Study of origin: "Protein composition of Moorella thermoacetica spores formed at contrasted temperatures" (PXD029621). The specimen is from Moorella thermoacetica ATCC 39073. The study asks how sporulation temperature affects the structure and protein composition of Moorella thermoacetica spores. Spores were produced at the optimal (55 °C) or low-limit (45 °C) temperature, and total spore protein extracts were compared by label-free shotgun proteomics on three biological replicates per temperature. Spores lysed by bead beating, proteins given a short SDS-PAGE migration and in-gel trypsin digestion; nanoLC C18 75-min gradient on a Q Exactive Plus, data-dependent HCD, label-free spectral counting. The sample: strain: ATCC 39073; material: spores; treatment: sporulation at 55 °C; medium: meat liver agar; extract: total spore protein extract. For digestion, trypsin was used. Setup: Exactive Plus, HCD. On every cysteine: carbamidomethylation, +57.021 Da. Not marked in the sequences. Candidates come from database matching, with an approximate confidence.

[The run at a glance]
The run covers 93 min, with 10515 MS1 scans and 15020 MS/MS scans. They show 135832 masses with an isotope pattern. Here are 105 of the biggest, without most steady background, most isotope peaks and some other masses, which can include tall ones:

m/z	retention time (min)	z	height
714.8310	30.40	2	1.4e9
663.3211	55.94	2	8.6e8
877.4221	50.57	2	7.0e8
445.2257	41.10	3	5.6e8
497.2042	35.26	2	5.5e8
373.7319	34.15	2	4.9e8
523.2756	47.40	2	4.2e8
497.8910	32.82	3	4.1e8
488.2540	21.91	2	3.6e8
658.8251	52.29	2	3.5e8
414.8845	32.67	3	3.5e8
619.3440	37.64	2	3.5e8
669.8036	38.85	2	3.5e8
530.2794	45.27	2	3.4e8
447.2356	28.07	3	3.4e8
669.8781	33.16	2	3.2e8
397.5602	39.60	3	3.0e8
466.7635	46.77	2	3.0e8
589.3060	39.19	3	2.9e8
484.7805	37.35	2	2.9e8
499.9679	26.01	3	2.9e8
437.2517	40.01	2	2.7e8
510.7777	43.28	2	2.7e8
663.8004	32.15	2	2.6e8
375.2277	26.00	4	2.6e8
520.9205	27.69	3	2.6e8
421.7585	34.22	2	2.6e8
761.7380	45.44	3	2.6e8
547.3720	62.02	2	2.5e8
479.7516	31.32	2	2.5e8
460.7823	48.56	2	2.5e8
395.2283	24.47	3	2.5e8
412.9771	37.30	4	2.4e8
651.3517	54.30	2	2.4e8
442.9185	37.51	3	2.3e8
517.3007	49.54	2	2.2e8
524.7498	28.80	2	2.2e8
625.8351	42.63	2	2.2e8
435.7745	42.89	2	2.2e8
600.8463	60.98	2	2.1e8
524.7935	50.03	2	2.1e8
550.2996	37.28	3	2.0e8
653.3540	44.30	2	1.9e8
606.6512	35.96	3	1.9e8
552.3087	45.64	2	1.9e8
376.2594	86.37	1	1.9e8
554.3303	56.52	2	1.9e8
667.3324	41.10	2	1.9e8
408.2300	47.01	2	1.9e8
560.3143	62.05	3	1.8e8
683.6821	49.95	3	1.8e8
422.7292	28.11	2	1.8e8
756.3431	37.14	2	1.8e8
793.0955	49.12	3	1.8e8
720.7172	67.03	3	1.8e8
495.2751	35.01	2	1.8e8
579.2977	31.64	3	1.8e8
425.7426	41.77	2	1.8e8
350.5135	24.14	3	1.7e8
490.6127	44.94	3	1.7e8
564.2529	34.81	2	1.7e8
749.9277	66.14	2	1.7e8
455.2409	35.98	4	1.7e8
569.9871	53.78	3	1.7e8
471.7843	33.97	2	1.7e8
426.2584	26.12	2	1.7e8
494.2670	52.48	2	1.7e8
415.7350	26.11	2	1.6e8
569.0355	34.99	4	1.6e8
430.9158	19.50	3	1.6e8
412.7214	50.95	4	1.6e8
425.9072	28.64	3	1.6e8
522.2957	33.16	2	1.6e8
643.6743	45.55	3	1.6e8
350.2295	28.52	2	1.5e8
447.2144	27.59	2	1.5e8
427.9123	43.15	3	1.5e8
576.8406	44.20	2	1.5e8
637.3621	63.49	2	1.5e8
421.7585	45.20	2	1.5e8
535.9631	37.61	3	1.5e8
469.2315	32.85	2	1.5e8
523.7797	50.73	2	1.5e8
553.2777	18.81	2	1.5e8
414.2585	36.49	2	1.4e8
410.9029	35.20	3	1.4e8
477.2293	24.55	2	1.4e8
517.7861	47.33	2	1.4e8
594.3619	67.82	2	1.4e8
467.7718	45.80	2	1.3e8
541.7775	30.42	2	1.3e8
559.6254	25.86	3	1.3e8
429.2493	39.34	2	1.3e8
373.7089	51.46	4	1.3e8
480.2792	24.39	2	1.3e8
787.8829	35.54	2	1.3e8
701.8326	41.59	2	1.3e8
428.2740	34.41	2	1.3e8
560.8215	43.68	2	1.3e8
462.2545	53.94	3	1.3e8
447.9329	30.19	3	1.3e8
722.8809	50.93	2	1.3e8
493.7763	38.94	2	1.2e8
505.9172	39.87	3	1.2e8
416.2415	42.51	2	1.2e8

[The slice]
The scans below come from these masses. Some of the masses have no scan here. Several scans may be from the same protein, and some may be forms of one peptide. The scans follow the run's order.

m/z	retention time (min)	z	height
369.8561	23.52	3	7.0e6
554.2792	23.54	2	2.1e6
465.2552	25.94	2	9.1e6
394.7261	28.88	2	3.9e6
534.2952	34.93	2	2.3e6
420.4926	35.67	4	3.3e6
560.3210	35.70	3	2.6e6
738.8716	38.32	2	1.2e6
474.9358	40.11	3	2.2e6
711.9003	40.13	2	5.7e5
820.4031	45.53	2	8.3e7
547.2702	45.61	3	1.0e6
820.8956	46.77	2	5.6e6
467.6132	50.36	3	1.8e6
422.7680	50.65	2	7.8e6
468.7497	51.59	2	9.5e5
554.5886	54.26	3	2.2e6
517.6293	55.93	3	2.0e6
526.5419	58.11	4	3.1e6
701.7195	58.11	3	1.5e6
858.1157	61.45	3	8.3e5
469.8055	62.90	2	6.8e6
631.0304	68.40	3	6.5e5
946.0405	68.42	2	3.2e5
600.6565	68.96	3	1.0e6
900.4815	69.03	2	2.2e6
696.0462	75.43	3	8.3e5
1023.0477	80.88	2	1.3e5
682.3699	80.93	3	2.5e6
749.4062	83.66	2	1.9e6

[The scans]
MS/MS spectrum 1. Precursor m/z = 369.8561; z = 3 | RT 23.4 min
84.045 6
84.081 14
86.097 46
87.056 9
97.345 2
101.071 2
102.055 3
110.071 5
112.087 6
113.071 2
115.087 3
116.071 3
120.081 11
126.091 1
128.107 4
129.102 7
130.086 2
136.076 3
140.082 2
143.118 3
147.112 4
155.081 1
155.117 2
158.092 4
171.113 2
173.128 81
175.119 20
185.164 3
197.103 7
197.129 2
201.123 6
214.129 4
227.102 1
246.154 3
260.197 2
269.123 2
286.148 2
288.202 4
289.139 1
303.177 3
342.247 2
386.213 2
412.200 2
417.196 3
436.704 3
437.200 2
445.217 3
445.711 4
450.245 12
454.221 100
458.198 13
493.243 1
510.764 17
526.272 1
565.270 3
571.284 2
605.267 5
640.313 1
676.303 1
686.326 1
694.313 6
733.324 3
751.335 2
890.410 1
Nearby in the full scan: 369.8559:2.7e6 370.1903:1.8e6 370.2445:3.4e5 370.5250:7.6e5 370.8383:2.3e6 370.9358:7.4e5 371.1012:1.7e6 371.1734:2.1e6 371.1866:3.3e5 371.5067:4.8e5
Fragment annotation:
y1 175.119
y2 303.177
y3 450.245
y4 565.270
y5 694.313
y7++ 454.221
y8++ 510.764
b2 201.123
y1-NH3 158.092
y2-NH3 286.148
y5-H2O 676.303
y6-NH3++ 417.196
y7-NH3 890.410
y7-H2O++ 445.217
y7-NH3++ 445.711
a2 173.128
int. LG-CO 143.118
int. LG 171.113
int. GR 214.129
int. GRED 458.198
immonium E-H2O 84.045
immonium L/I 86.097
immonium Q 101.071
immonium E 102.055
immonium R-NH3 112.087
immonium F 120.081
Call: SLGREDFQR, probability 0.99

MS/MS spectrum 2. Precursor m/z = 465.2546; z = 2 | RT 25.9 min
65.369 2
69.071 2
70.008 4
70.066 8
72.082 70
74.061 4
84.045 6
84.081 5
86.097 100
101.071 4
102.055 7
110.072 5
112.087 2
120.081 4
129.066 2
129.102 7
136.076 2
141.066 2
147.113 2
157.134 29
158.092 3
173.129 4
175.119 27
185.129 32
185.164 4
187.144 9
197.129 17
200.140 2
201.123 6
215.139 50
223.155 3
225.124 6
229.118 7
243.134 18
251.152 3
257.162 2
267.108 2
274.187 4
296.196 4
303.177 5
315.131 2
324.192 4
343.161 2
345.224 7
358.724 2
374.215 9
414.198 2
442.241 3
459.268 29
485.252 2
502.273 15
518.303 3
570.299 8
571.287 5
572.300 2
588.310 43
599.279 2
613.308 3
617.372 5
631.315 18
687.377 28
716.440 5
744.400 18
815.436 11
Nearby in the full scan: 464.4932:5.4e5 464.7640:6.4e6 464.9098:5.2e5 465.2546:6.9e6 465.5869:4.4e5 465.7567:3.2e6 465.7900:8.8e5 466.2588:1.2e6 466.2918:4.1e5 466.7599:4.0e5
Fragment annotation:
y1 175.119
y2 274.187
y3 345.224
y4 459.268
y5 588.310
y6 687.377
b2 243.134
y1-NH3 158.092
y2-NH3 257.162
y4-NH3 442.241
y5-H2O 570.299
y5-NH3 571.287
b2-H2O 225.124
b3-H2O 324.192
a1 102.055
a2 215.139
int. VE-CO 201.123
int. VE 229.118
int. ENA 315.131
int. VEN 343.161
int. VENA 414.198
immonium V 72.082
immonium E-H2O 84.045
immonium L/I 86.097
immonium R-NH3 112.087
Call: ELVENAVR, probability 0.99
Probably co-isolated: IALEQAGAR [z=2] - b2 185.129, y3 303.177, y4 374.215, y5 502.273, y6 631.315, y7 744.400, y8 815.436

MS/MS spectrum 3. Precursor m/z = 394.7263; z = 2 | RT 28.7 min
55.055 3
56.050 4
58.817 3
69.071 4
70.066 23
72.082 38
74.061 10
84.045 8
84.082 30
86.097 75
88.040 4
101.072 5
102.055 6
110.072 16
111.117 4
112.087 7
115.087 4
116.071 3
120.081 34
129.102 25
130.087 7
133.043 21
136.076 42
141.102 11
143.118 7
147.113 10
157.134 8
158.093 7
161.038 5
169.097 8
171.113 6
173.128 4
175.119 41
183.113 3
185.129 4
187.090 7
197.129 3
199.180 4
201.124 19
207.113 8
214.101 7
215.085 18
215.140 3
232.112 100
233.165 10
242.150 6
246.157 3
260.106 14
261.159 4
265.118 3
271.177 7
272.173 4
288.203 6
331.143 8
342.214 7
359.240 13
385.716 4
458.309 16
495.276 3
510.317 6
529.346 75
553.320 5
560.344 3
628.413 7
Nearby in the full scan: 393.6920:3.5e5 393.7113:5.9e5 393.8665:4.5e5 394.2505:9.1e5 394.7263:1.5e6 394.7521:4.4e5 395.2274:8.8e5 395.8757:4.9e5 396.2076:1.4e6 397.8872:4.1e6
Fragment annotation:
y1 175.119
y2 288.203
y3 359.240
y4 458.309
y5 529.346
y6 628.413
b2 260.106
b3 331.143
y1-NH3 158.093
y2-NH3 271.177
y3-NH3 342.214
a1 133.043
a2 232.112
int. VA-CO 143.118
int. AL-CO 157.134
int. VA 171.113
int. AL 185.129
int. AVA 242.150
immonium V 72.082
immonium L/I 86.097
immonium R-NH3 112.087
Call: CVAVALR, probability 0.99

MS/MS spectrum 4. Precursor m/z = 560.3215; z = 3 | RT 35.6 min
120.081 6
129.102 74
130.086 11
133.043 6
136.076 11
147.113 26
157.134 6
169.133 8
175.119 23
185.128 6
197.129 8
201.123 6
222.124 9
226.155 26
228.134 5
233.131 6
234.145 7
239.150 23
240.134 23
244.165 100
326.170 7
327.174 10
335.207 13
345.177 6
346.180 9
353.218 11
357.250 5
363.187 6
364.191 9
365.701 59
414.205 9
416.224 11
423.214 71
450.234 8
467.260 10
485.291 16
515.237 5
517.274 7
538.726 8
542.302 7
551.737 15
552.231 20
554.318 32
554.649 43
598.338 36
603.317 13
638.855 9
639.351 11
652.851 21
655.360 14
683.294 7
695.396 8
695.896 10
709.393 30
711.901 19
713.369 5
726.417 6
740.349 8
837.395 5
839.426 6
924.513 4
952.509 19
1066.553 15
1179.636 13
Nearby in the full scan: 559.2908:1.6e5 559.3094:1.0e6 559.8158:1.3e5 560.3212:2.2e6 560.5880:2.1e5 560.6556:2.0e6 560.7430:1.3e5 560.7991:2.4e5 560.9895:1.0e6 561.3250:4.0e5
Fragment annotation:
y1 147.113
y2 244.165
y3 357.250
y8++ 485.291
y10++ 598.338
y11++ 655.360
y12++ 711.901
y1-H2O 129.102
y1-NH3 130.086
y2-H2O 226.155
b2-H2O 239.150
b2-NH3 240.134
b2-H2O++ 120.081
b3-NH3 353.218
b4-NH3 467.260
b10-H2O++ 603.317
b11-H2O++ 652.851
b12-H2O++ 709.393
precursor-H2O+++ 554.318
precursor-NH3+++ 554.649
int. LN 228.134
Call: QKLNPELRDEVLPK, probability 0.99

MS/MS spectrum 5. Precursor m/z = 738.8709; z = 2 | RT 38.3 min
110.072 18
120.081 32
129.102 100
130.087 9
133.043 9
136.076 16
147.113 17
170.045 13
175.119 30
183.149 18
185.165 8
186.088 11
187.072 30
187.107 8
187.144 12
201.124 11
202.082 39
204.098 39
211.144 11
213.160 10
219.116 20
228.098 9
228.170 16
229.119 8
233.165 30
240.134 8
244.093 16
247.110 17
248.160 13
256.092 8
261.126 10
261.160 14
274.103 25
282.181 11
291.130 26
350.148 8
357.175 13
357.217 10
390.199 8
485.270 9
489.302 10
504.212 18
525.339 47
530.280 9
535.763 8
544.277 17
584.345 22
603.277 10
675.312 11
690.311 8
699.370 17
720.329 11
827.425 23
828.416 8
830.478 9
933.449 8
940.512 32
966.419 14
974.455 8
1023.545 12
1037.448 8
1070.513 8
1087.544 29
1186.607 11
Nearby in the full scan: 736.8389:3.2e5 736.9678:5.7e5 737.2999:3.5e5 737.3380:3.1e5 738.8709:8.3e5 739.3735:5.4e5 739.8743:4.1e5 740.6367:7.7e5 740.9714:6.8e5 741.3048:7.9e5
Fragment annotation:
y2 204.098
y3 291.130
y4 390.199
b2 228.170
b3 357.217
b5 584.345
b6 699.370
b7 827.425
b8 940.512
b9 1087.544
b9++ 544.277
b10 1186.607
y2-H2O 186.088
y2-NH3 187.072
y3-NH3 274.103
b2-NH3 211.144
b9-CH4SO 1023.545
b9-NH3 1070.513
b9-NH3++ 535.763
int. ENI 357.175
int. KENI 485.270
int. DQLM(ox) 504.212
Call: VKENIDQLM(ox)VSNA, probability 0.99

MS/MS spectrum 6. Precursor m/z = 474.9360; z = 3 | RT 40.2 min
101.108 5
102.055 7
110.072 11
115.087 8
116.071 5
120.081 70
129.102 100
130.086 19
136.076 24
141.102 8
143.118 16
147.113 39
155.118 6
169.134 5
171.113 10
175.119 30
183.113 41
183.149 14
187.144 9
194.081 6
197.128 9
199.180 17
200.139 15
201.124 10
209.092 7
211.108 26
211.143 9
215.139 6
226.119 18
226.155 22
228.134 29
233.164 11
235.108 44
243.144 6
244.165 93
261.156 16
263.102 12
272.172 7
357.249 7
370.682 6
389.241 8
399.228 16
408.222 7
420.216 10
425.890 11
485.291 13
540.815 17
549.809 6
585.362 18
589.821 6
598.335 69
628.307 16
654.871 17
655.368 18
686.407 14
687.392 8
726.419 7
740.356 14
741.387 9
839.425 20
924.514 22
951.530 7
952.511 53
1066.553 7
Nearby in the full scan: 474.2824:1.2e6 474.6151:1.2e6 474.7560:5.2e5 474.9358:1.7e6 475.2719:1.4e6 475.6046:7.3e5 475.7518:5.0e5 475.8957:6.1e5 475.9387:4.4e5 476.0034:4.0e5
Compared with scan 4, this peptide measures about 256.16 Da lighter. Shared peaks include scan 4's y1, y2, y3, y8++ and y10++.
Fragment annotation:
y1 147.113
y2 244.165
y3 357.249
y5 585.362
y8++ 485.291
y9++ 549.809
y10++ 598.335
y10+++ 399.228
b2 228.134
b9 1066.553
y1-H2O 129.102
y1-NH3 130.086
y2-H2O 226.155
y10-NH3++ 589.821
b2-NH3 211.108
a2 200.139
int. PELRDE 740.356
immonium K 101.108
immonium E 102.055
Call: LNPELRDEVLPK, probability 0.99

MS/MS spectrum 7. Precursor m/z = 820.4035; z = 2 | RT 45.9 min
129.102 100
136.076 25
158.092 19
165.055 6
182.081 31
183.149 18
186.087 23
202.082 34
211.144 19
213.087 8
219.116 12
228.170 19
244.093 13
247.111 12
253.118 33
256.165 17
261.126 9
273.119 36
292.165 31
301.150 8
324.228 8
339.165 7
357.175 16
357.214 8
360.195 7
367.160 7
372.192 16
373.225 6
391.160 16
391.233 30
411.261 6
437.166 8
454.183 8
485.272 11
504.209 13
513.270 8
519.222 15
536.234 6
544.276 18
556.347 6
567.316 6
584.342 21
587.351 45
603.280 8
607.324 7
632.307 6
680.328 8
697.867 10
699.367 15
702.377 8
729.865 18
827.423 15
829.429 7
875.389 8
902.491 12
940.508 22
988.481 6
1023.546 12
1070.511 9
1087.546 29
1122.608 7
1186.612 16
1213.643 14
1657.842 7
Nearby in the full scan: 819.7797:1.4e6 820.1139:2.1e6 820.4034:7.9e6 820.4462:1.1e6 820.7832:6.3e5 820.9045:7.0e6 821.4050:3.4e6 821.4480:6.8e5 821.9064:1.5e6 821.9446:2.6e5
Relative to scan 5, this peptide measures about 163.07 Da heavier. Shared peaks include that scan's b3, b5, b6, b7, b8, b9, b9++ and b10. Shifted by that mass: scan 5's y2 to 367.160 (y3 here).
Fragment annotation:
y1 182.081
y2 253.118
y3 367.160
b2 228.170
b3 357.214
b5 584.342
b6 699.367
b7 827.423
b8 940.508
b9 1087.546
b9++ 544.276
b10 1186.612
b13++ 729.865
y4-NH3 437.166
y5-NH3 536.234
b2-NH3 211.144
b5-NH3 567.316
b9-CH4SO 1023.546
b9-NH3 1070.511
b10-CH4SO 1122.608
a5 556.347
int. SNA 273.119
int. VSN 301.150
int. ENI-H2O 339.165
int. ENI 357.175
int. LM(ox)V 360.195
int. KENI 485.272
int. DQLM(ox) 504.209
immonium Y 136.076
Call: VKENIDQLM(ox)VSNAY, probability 0.99

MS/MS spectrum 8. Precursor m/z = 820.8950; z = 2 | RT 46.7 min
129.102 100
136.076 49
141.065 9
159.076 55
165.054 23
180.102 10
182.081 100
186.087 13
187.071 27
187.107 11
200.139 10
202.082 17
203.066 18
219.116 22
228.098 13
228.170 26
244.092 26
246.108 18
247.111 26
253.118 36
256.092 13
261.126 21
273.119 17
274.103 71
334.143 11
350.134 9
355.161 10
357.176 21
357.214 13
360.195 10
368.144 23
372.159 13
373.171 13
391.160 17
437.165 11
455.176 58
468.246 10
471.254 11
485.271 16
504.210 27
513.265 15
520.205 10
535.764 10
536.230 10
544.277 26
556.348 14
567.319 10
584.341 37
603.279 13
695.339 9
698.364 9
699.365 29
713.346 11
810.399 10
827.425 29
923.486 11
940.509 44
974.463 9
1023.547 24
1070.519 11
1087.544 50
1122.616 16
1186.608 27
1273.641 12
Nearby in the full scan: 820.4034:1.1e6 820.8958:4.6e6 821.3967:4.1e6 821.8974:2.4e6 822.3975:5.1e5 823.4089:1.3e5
Against scan 7, this peptide measures about 0.98 Da heavier. The peaks in common include scan 7's b6, b7, b8, b9, b9++, b10, y1 and y2. Shifted by that mass: that scan's y3 to 368.144.
Fragment annotation:
y1 182.081
y2 253.118
y3 368.144
y4 455.176
b2 228.170
b3 357.214
b4 471.254
b5 584.341
b6 699.365
b7 827.425
b8 940.509
b9 1087.544
b9++ 544.277
b10 1186.608
b11 1273.641
y3-H2O 350.134
y4-H2O 437.165
y5-H2O 536.230
b7-NH3 810.399
b8-NH3 923.486
b9-CH4SO 1023.547
b9-NH3 1070.519
b9-NH3++ 535.764
b10-CH4SO 1122.616
a5 556.348
int. N(deam)A-CO 159.076
int. N(deam)A 187.071
int. VS 187.107
int. SN(deam) 203.066
int. M(ox)V-CO 219.116
int. EN 244.092
int. M(ox)V 247.111
int. SN(deam)A-H2O 256.092
int. LM(ox) 261.126
int. SN(deam)A 274.103
int. M(ox)VS 334.143
int. ENI 357.176
int. LM(ox)V 360.195
int. VSN(deam)A 373.171
int. KENI 485.271
int. DQLM(ox) 504.210
immonium Y 136.076
Call: VKENIDQLM(ox)VSN(deam)AY, probability 0.98

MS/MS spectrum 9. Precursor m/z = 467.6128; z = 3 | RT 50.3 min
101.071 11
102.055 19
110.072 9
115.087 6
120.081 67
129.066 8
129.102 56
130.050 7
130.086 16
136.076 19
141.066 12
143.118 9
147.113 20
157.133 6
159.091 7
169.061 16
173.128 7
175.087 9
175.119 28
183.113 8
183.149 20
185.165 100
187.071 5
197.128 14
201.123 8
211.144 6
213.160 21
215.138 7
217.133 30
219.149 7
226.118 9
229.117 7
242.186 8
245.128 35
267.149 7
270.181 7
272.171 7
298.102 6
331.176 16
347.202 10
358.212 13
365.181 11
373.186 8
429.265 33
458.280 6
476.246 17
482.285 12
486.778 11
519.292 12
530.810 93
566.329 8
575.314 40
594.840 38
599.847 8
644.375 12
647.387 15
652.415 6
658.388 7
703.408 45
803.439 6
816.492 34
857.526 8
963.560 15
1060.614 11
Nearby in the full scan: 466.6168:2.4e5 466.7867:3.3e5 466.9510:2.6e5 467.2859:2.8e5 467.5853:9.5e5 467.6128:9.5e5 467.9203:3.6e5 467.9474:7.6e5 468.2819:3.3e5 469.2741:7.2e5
Fragment annotation:
y1 175.119
y3 347.202
y4 476.246
y5 575.314
y6 703.408
y7 816.492
y8 963.560
y8++ 482.285
y9 1060.614
y9++ 530.810
y10++ 566.329
y11++ 594.840
y12++ 644.375
b2 213.160
b3 270.181
a2 185.165
a3 242.186
int. GA-CO 101.071
int. GA 129.066
int. VE-CO 201.123
int. PF-CO 217.133
int. GAP 226.118
int. VE 229.117
int. PF 245.128
int. PFL 358.212
int. GAPF 373.186
immonium E 102.055
immonium F 120.081
Call: LVGAPFLKVEATR, probability 0.99

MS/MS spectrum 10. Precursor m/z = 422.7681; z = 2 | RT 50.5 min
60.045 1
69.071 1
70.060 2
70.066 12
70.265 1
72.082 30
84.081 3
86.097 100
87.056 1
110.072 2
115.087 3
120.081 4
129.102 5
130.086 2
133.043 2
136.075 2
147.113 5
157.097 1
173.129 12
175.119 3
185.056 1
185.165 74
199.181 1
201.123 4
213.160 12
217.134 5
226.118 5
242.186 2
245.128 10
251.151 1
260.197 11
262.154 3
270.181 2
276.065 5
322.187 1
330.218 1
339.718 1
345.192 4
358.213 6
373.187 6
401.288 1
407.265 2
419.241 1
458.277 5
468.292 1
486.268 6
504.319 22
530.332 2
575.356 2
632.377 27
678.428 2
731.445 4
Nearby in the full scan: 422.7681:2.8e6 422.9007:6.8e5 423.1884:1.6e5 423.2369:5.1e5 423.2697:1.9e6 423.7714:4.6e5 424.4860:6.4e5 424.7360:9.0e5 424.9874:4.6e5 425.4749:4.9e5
Relative to scan 9, the neutral mass is about 556.29 Da lighter. Recurring here: that scan's b2 and b3. Shifted by that mass: that scan's y6 to 147.113 (y1 here), y7 to 260.197 (y2 here), y8 to 407.265 (y3 here), y9 to 504.319 (y4 here).
Fragment annotation:
y1 147.113
y2 260.197
y3 407.265
y4 504.319
y5 575.356
y6 632.377
y7 731.445
b2 213.160
b3 270.181
y1-H2O 129.102
y1-NH3 130.086
a2 185.165
a3 242.186
int. VG 157.097
int. PF-CO 217.134
int. GAP 226.118
int. PF 245.128
int. PFL 358.213
int. GAPF 373.187
immonium P 70.066
immonium V 72.082
immonium K-NH3 84.081
immonium L/I 86.097
immonium F 120.081
Call: LVGAPFLK, probability 0.99

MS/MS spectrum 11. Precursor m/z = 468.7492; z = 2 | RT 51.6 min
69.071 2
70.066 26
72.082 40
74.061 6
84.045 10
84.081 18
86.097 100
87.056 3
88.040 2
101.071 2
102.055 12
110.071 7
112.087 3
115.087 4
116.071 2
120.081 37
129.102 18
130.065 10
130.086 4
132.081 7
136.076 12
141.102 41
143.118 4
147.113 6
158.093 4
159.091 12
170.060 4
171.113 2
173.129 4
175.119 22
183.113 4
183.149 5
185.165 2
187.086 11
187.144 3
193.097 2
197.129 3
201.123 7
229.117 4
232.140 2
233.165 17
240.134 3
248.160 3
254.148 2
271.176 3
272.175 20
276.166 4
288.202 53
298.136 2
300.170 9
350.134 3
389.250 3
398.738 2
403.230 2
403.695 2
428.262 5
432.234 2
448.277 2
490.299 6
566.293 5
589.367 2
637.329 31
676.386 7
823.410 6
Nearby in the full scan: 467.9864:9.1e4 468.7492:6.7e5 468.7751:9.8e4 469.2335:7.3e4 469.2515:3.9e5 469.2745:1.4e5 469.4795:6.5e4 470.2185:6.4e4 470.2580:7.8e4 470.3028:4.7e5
Fragment annotation:
y1 175.119
y2 288.202
y3 403.230
y4 566.293
y5 637.329
y6 823.410
b2 300.170
y1-NH3 158.093
y2-NH3 271.176
y6-NH3++ 403.695
a2 272.175
int. DI-CO 201.123
int. DI 229.117
int. AYD 350.134
immonium L/I 86.097
immonium D 88.040
immonium R-NH3 112.087
immonium Y 136.076
immonium W 159.091
Call: LWAYDIR, probability 0.50; else IWAYDIR, probability 0.50
The sequence fits with Ile and with Leu.

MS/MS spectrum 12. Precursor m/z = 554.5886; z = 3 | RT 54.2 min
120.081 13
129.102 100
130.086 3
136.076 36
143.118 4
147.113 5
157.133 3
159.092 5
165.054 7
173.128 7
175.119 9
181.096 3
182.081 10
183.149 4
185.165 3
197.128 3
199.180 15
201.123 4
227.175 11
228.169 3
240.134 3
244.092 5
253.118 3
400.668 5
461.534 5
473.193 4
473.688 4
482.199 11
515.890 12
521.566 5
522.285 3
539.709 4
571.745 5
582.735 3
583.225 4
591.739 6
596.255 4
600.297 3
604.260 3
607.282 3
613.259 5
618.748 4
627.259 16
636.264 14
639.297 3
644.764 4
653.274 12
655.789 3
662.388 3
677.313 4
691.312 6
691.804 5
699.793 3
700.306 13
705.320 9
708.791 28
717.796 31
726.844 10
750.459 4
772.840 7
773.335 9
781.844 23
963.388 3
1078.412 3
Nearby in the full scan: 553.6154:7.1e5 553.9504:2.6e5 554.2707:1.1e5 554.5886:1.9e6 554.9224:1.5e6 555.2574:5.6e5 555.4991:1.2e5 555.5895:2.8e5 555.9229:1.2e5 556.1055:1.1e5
Fragment annotation:
y1 182.081
y2 253.118
y9 1078.412
y13++ 781.844
y13+++ 521.566
b2 228.169
b12++ 705.320
y13-H2O++ 772.840
y13-NH3++ 773.335
b11-H2O++ 639.297
immonium Y 136.076
Call: VKENIDQLMVSNAY, carrying a calcium ion in place of two protons (+37.947 Da) at an undetermined site, probability 0.40

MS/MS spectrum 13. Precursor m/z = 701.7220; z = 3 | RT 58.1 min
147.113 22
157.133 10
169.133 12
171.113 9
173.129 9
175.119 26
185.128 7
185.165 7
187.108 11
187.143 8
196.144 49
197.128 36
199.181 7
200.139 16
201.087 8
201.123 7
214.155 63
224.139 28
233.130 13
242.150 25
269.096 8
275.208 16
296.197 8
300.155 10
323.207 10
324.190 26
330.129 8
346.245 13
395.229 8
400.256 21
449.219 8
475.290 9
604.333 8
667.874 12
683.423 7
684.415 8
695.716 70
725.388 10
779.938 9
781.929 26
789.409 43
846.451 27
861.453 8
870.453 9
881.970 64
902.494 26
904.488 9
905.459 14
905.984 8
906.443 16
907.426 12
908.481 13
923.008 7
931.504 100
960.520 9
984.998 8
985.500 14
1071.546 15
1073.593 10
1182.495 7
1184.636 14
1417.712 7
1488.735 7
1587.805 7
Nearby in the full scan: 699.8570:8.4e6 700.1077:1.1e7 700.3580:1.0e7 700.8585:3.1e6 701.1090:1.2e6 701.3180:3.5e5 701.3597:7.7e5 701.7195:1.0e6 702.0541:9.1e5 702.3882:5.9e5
Fragment annotation:
y1 147.113
y2 275.208
y3 346.245
y4 475.290
y5 604.333
y7 789.409
y8 902.494
y11++ 667.874
y12++ 725.388
y13++ 781.929
y14++ 846.451
y15++ 881.970
y16++ 931.504
b2 242.150
b2-H2O 224.139
b3-H2O 323.207
b3-NH3 324.190
b4-NH3 395.229
b8-NH3 908.481
b9-NH3 1071.546
b10-NH3 1184.636
b15-H2O++ 870.453
a2 214.155
precursor-H2O+++ 695.716
int. VA 171.113
int. AK 200.139
int. AE 201.087
int. VAE 300.155
int. EEA 330.129
Call: QIVAELDRYIIGQEEAKK, probability 0.99

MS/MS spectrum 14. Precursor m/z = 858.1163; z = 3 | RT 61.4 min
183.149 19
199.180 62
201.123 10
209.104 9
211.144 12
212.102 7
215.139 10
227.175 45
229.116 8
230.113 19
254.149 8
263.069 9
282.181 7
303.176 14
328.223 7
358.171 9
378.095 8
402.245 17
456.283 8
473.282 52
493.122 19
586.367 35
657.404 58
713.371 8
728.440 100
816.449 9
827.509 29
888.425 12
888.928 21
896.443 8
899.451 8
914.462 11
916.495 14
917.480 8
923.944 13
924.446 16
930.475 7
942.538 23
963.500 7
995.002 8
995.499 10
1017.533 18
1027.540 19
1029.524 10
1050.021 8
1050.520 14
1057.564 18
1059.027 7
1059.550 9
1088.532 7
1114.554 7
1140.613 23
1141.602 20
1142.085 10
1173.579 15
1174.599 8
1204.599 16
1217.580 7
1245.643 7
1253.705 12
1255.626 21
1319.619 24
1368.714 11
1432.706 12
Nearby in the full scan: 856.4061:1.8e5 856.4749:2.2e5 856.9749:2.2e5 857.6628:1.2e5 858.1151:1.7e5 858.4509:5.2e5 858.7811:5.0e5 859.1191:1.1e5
Fragment annotation:
y2 303.176
y3 402.245
y4 473.282
y5 586.367
y6 657.404
y7 728.440
y8 827.509
y9 942.538
y10 1057.564
y11 1204.599
y12 1319.619
y13 1432.706
y17++ 930.475
y18++ 995.002
y19++ 1059.027
y21++ 1173.579
b2 227.175
b3 328.223
b4 456.283
b8 899.451
b9 1027.540
b10 1140.613
b11 1253.705
b19++ 1050.520
y12-CH4SO 1255.626
y13-CH4SO 1368.714
y19-H2O++ 1050.021
y20-NH3++ 1114.554
a2 199.180
int. ID-CO 201.123
int. TQ-H2O 212.102
int. LT 215.139
int. ID 229.116
int. TQ 230.113
int. DM(ox) 263.069
int. TQQ 358.171
int. DM(ox)D 378.095
int. DM(ox)DD 493.122
y18++ isotope 995.499
Call: ILTQQEADKLIDM(ox)DDVAAIAVQR, probability 0.99

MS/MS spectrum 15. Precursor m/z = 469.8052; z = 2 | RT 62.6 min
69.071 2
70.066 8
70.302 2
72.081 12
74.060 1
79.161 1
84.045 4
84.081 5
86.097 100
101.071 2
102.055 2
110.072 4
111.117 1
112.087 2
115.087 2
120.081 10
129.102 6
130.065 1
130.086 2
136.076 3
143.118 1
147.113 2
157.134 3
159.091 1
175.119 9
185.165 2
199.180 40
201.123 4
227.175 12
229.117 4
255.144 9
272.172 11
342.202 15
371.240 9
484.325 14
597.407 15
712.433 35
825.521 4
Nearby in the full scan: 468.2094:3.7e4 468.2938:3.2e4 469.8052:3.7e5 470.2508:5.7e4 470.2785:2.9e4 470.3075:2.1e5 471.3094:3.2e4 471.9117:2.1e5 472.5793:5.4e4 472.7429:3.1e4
Fragment annotation:
y1 175.119
y2 272.172
y3 371.240
y4 484.325
y5 597.407
y6 712.433
y7 825.521
b2 227.175
b3 342.202
y2-NH3 255.144
a2 199.180
int. LD-CO 201.123
int. LD 229.117
immonium P 70.066
immonium V 72.081
immonium L/I 86.097
immonium R-NH3 112.087
Call: LLDLLVPR, probability 0.99

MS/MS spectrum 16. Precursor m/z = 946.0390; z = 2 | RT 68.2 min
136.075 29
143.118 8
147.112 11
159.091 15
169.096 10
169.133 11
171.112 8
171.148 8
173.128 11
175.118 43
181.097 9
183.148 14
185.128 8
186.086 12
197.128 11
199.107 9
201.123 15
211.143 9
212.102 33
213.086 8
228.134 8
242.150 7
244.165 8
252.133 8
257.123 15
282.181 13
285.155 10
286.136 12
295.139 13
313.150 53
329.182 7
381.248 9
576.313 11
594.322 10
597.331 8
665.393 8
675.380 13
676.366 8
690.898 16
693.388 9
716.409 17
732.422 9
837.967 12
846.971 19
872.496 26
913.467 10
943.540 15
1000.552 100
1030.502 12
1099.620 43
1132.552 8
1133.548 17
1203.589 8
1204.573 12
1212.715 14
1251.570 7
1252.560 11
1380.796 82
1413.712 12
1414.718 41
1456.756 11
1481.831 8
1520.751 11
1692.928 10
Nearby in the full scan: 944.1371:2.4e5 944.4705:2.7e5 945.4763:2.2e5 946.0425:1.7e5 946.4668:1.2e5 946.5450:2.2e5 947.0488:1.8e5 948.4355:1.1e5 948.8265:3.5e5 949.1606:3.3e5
Fragment annotation:
y1 175.118
y8 716.409
y10 872.496
y11 943.540
y12 1000.552
y13 1099.620
y14 1212.715
y16 1380.796
y16++ 690.898
y17 1481.831
y19 1692.928
y19++ 846.971
y17-H2O++ 732.422
y19-H2O++ 837.967
a2 171.148
int. PA 169.096
int. VP-CO 169.133
int. TP-CO 171.112
int. TP-H2O 181.097
int. AL 185.128
int. GAG 186.086
int. VP 197.128
int. TP 199.107
int. PN 212.102
int. VGA 228.134
int. PAL 282.181
int. VGAG 285.155
int. PNT-H2O 295.139
int. PNT 313.150
int. PALV 381.248
int. PNTPAL 594.322
Call: VVPNTPALVGAGVSALAAGAR, probability 0.99

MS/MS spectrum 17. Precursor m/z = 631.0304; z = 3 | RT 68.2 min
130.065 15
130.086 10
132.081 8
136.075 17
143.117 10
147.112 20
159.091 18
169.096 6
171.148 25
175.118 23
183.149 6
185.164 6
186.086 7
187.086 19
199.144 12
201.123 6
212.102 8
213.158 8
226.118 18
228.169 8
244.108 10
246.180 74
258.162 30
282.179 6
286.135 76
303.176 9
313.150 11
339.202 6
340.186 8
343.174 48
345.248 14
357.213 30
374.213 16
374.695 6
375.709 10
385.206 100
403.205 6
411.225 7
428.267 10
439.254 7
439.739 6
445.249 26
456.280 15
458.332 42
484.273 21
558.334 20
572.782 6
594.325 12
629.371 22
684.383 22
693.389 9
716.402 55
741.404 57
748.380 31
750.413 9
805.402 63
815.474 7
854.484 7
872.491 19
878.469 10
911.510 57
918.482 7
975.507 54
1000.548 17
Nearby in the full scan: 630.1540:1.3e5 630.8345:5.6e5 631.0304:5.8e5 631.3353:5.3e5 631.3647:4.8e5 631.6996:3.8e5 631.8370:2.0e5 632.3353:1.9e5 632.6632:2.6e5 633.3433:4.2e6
Same neutral mass as scan 16, at another charge and at about the same time. Recurring here: that scan's y1, y8, y10 and y12.
Fragment annotation:
y1 175.118
y3 303.176
y4 374.213
y5 445.249
y6 558.334
y7 629.371
y8 716.402
y9 815.474
y10 872.491
y12 1000.548
b2 199.144
y10-H2O 854.484
a2 171.148
Call: VVPNTPALVGAGVSALAAGAR, probability 0.99
Probably co-isolated: VWGIGPVVM(ox)MR [z=2] - b3 343.174, y6 748.380, y7 805.402, y8 918.482, y9 975.507

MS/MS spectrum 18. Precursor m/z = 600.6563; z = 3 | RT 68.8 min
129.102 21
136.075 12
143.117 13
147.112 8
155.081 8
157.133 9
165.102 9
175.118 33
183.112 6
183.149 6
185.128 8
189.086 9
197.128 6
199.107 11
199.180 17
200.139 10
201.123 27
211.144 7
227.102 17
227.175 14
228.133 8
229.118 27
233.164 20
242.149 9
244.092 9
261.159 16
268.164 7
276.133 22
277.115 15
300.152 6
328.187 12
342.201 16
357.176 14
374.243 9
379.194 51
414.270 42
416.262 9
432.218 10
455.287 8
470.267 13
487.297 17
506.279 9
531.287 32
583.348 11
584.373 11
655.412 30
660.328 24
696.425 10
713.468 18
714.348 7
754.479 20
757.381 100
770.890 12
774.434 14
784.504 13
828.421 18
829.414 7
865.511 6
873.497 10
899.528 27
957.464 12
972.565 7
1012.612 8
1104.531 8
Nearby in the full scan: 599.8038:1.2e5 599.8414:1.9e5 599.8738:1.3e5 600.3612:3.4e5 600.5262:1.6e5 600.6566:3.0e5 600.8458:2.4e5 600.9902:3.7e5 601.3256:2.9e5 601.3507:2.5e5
Fragment annotation:
y1 175.118
y3 432.218
y4 531.287
y5 660.328
y6 757.381
y6++ 379.194
y7 828.421
y8 957.464
y9 1104.531
b2 227.175
b5 583.348
b6 696.425
a2 199.180
int. DLL 342.201
int. LQD 357.176
int. LLF 374.243
Call: ILQDLLFEAPEVQER, probability 0.99
Probably co-isolated: STIDALIAAGLR [z=2] - b2 189.086, y4 416.262, y5 487.297, y7 713.468, y8 784.504, y9 899.528, y10 1012.612

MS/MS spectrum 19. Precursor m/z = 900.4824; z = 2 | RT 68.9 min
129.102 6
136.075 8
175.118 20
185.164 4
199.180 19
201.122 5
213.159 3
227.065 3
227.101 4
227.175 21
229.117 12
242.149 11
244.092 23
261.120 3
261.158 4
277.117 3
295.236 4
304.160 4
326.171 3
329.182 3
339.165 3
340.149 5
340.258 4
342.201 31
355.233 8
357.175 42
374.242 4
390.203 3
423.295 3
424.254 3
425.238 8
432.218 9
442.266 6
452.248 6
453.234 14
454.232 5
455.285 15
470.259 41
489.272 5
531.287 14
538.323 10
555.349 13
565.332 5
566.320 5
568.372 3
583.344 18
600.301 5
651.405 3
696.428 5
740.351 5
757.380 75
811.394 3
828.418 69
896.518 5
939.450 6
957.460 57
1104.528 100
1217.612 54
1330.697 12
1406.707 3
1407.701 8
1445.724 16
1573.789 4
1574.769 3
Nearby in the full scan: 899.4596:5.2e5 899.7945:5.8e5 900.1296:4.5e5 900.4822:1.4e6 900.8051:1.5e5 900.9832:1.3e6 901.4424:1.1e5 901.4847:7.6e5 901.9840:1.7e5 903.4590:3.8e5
The same neutral mass as scan 18, in a different charge state and at about the same time. Recurring here: that scan's b6, y1, y3, y4, y6, y7, y8 and y9.
Fragment annotation:
y1 175.118
y2 304.160
y3 432.218
y4 531.287
y6 757.380
y7 828.418
y8 957.460
y9 1104.528
y10 1217.612
y11 1330.697
y12 1445.724
y13 1573.789
b2 227.175
b3 355.233
b4 470.259
b5 583.344
b6 696.428
y6-NH3 740.351
y7-NH3 811.394
y8-H2O 939.450
y10-H2O++ 600.301
b4-H2O 452.248
b4-NH3 453.234
b5-H2O 565.332
b5-NH3 566.320
a2 199.180
a4 442.266
a5 555.349
int. DL-CO 201.122
int. PE 227.101
int. DL 229.117
int. LQ 242.149
int. QD 244.092
int. LF 261.158
int. FE 277.117
int. PEV 326.171
int. DLL 342.201
int. LQD 357.175
int. LLF 374.242
int. LFE 390.203
int. PEVQ 454.232
int. DLLF 489.272
Call: ILQDLLFEAPEVQER, probability 0.99

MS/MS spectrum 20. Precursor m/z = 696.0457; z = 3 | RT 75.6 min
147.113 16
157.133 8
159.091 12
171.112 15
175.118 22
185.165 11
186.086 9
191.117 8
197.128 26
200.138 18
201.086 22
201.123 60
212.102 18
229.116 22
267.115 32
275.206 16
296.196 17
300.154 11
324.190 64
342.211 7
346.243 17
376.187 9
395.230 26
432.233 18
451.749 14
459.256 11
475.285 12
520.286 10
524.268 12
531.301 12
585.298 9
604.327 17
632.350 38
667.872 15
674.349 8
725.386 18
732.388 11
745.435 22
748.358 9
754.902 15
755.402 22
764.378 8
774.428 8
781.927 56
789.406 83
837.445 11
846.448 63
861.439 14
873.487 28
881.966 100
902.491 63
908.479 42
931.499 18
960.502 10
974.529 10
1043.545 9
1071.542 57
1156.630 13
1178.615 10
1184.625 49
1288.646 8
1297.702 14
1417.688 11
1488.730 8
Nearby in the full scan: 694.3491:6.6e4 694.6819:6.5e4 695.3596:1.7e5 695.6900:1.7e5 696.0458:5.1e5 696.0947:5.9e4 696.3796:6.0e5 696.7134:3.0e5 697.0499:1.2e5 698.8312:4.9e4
Against scan 13, this peptide measures about 17.03 Da lighter. Shared peaks include scan 13's y7, y8, y11++, y12++, y13++, y14++, y15++ and y16++.
Fragment annotation:
y1 147.113
y2 275.206
y3 346.243
y4 475.285
y5 604.327
y6 732.388
y7 789.406
y8 902.491
y8++ 451.749
y11++ 667.872
y12++ 725.386
y13++ 781.927
y14++ 846.448
y15++ 881.966
y16++ 931.499
b3 324.190
b4 395.230
b5 524.268
b8 908.479
b9 1071.542
b10 1184.625
b11 1297.702
y14-H2O++ 837.445
a2 197.128
a3 296.196
a9 1043.545
a10 1156.630
int. VA 171.112
int. GQ 186.086
int. AK 200.138
int. AE 201.086
int. LD-CO 201.123
int. LD 229.116
int. VAE 300.154
Call: (pyro)-QIVAELDRYIIGQEEAKK, probability 0.99

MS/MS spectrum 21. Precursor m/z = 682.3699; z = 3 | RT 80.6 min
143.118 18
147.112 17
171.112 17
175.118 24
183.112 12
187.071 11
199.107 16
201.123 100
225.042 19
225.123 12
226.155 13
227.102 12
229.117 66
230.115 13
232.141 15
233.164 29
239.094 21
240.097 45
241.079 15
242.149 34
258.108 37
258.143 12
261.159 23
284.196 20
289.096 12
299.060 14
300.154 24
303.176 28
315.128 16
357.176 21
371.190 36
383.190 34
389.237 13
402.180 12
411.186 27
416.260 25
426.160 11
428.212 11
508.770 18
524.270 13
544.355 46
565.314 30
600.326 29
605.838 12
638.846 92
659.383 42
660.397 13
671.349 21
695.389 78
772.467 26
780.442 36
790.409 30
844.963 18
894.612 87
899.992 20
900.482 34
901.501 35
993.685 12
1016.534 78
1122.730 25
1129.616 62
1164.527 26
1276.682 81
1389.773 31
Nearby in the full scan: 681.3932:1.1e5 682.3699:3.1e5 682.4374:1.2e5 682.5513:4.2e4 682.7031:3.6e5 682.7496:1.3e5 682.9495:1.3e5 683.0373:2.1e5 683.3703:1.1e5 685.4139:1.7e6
Fragment annotation:
y1 175.118
y2 232.141
y3 303.176
y4 416.260
y5 544.355
y6 659.383
y7 772.467
y8 901.501
y9 1016.534
y9++ 508.770
y10 1129.616
y10++ 565.314
y11 1276.682
y11++ 638.846
y12 1389.773
y12++ 695.389
y14++ 780.442
y15++ 844.963
b2 229.117
b3 357.176
y16-H2O++ 899.992
y16-NH3++ 900.482
a2 201.123
int. GI-CO 143.118
int. GI 171.112
int. EG 187.071
int. EQ-CO 230.115
int. IF-CO 233.164
int. EQ-H2O 240.097
int. IAG 242.149
int. EQ 258.108
int. IF 261.159
int. GII 284.196
int. EGI 300.154
int. QEG 315.128
int. QEGI 428.212
Call: VEQEGIIFLDEIDKIAGR, probability 0.99

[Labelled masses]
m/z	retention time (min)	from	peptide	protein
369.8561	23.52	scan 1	SLGREDFQR	hslU
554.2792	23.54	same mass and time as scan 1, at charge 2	SLGREDFQR	hslU
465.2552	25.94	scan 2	ELVENAVR	hslU
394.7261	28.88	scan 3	CVAVALR	hslU
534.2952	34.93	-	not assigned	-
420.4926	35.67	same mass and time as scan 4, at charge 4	QKLNPELRDEVLPK	hslU
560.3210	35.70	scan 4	QKLNPELRDEVLPK	hslU
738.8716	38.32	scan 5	VKENIDQLM(ox)VSNA	acsD
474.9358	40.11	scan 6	LNPELRDEVLPK	hslU
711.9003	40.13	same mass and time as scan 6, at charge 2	LNPELRDEVLPK	hslU
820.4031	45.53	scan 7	VKENIDQLM(ox)VSNAY	acsD
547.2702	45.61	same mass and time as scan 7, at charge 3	VKENIDQLM(ox)VSNAY	acsD
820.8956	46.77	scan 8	VKENIDQLM(ox)VSN(deam)AY	acsD
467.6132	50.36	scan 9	LVGAPFLKVEATR	hslU
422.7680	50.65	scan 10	LVGAPFLK	hslU
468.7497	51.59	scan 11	LWAYDIR (I or L uncertain)	proC
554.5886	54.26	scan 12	VKENIDQLMVSNAY with a calcium ion in place of two protons (+37.947 Da) (unlocalised) (only a guess)	acsD, if the peptide is right
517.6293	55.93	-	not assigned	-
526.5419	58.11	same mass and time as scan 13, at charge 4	QIVAELDRYIIGQEEAKK	hslU
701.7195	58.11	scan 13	QIVAELDRYIIGQEEAKK	hslU
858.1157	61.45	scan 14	ILTQQEADKLIDM(ox)DDVAAIAVQR	hslU
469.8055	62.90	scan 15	LLDLLVPR	hslU
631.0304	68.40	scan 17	VVPNTPALVGAGVSALAAGAR	proC
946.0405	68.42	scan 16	VVPNTPALVGAGVSALAAGAR	proC
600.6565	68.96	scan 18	ILQDLLFEAPEVQER	hslU
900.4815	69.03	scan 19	ILQDLLFEAPEVQER	hslU
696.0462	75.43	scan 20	(pyro)-QIVAELDRYIIGQEEAKK	hslU
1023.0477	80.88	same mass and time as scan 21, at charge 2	VEQEGIIFLDEIDKIAGR	hslU
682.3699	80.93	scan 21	VEQEGIIFLDEIDKIAGR	hslU
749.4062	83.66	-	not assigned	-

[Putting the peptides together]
- Scans 1, 2, 3, 4, 6, 9, 10, 13, 14, 15, 18, 19, 20 and 21: 12 peptides of ATP-dependent protease ATPase subunit HslU (hslU, Q2RJP5). These scans cover residues 7-31, 37-50, 72-84, 101-108, 130-137, 242-282, 352-360 and 420-434 of its 461 residues.
- Scans 5, 7 and 8: 2 peptides of Corrinoid/iron-sulfur protein small subunit (acsD, Q07341). These scans cover residues 310-323 of its 323 residues. Scan 12 may belong here too.
- Scans 11, 16 and 17: 2 peptides of Pyrroline-5-carboxylate reductase (proC, Q2RK62). These scans cover residues 32-38 and 115-135 of its 264 residues.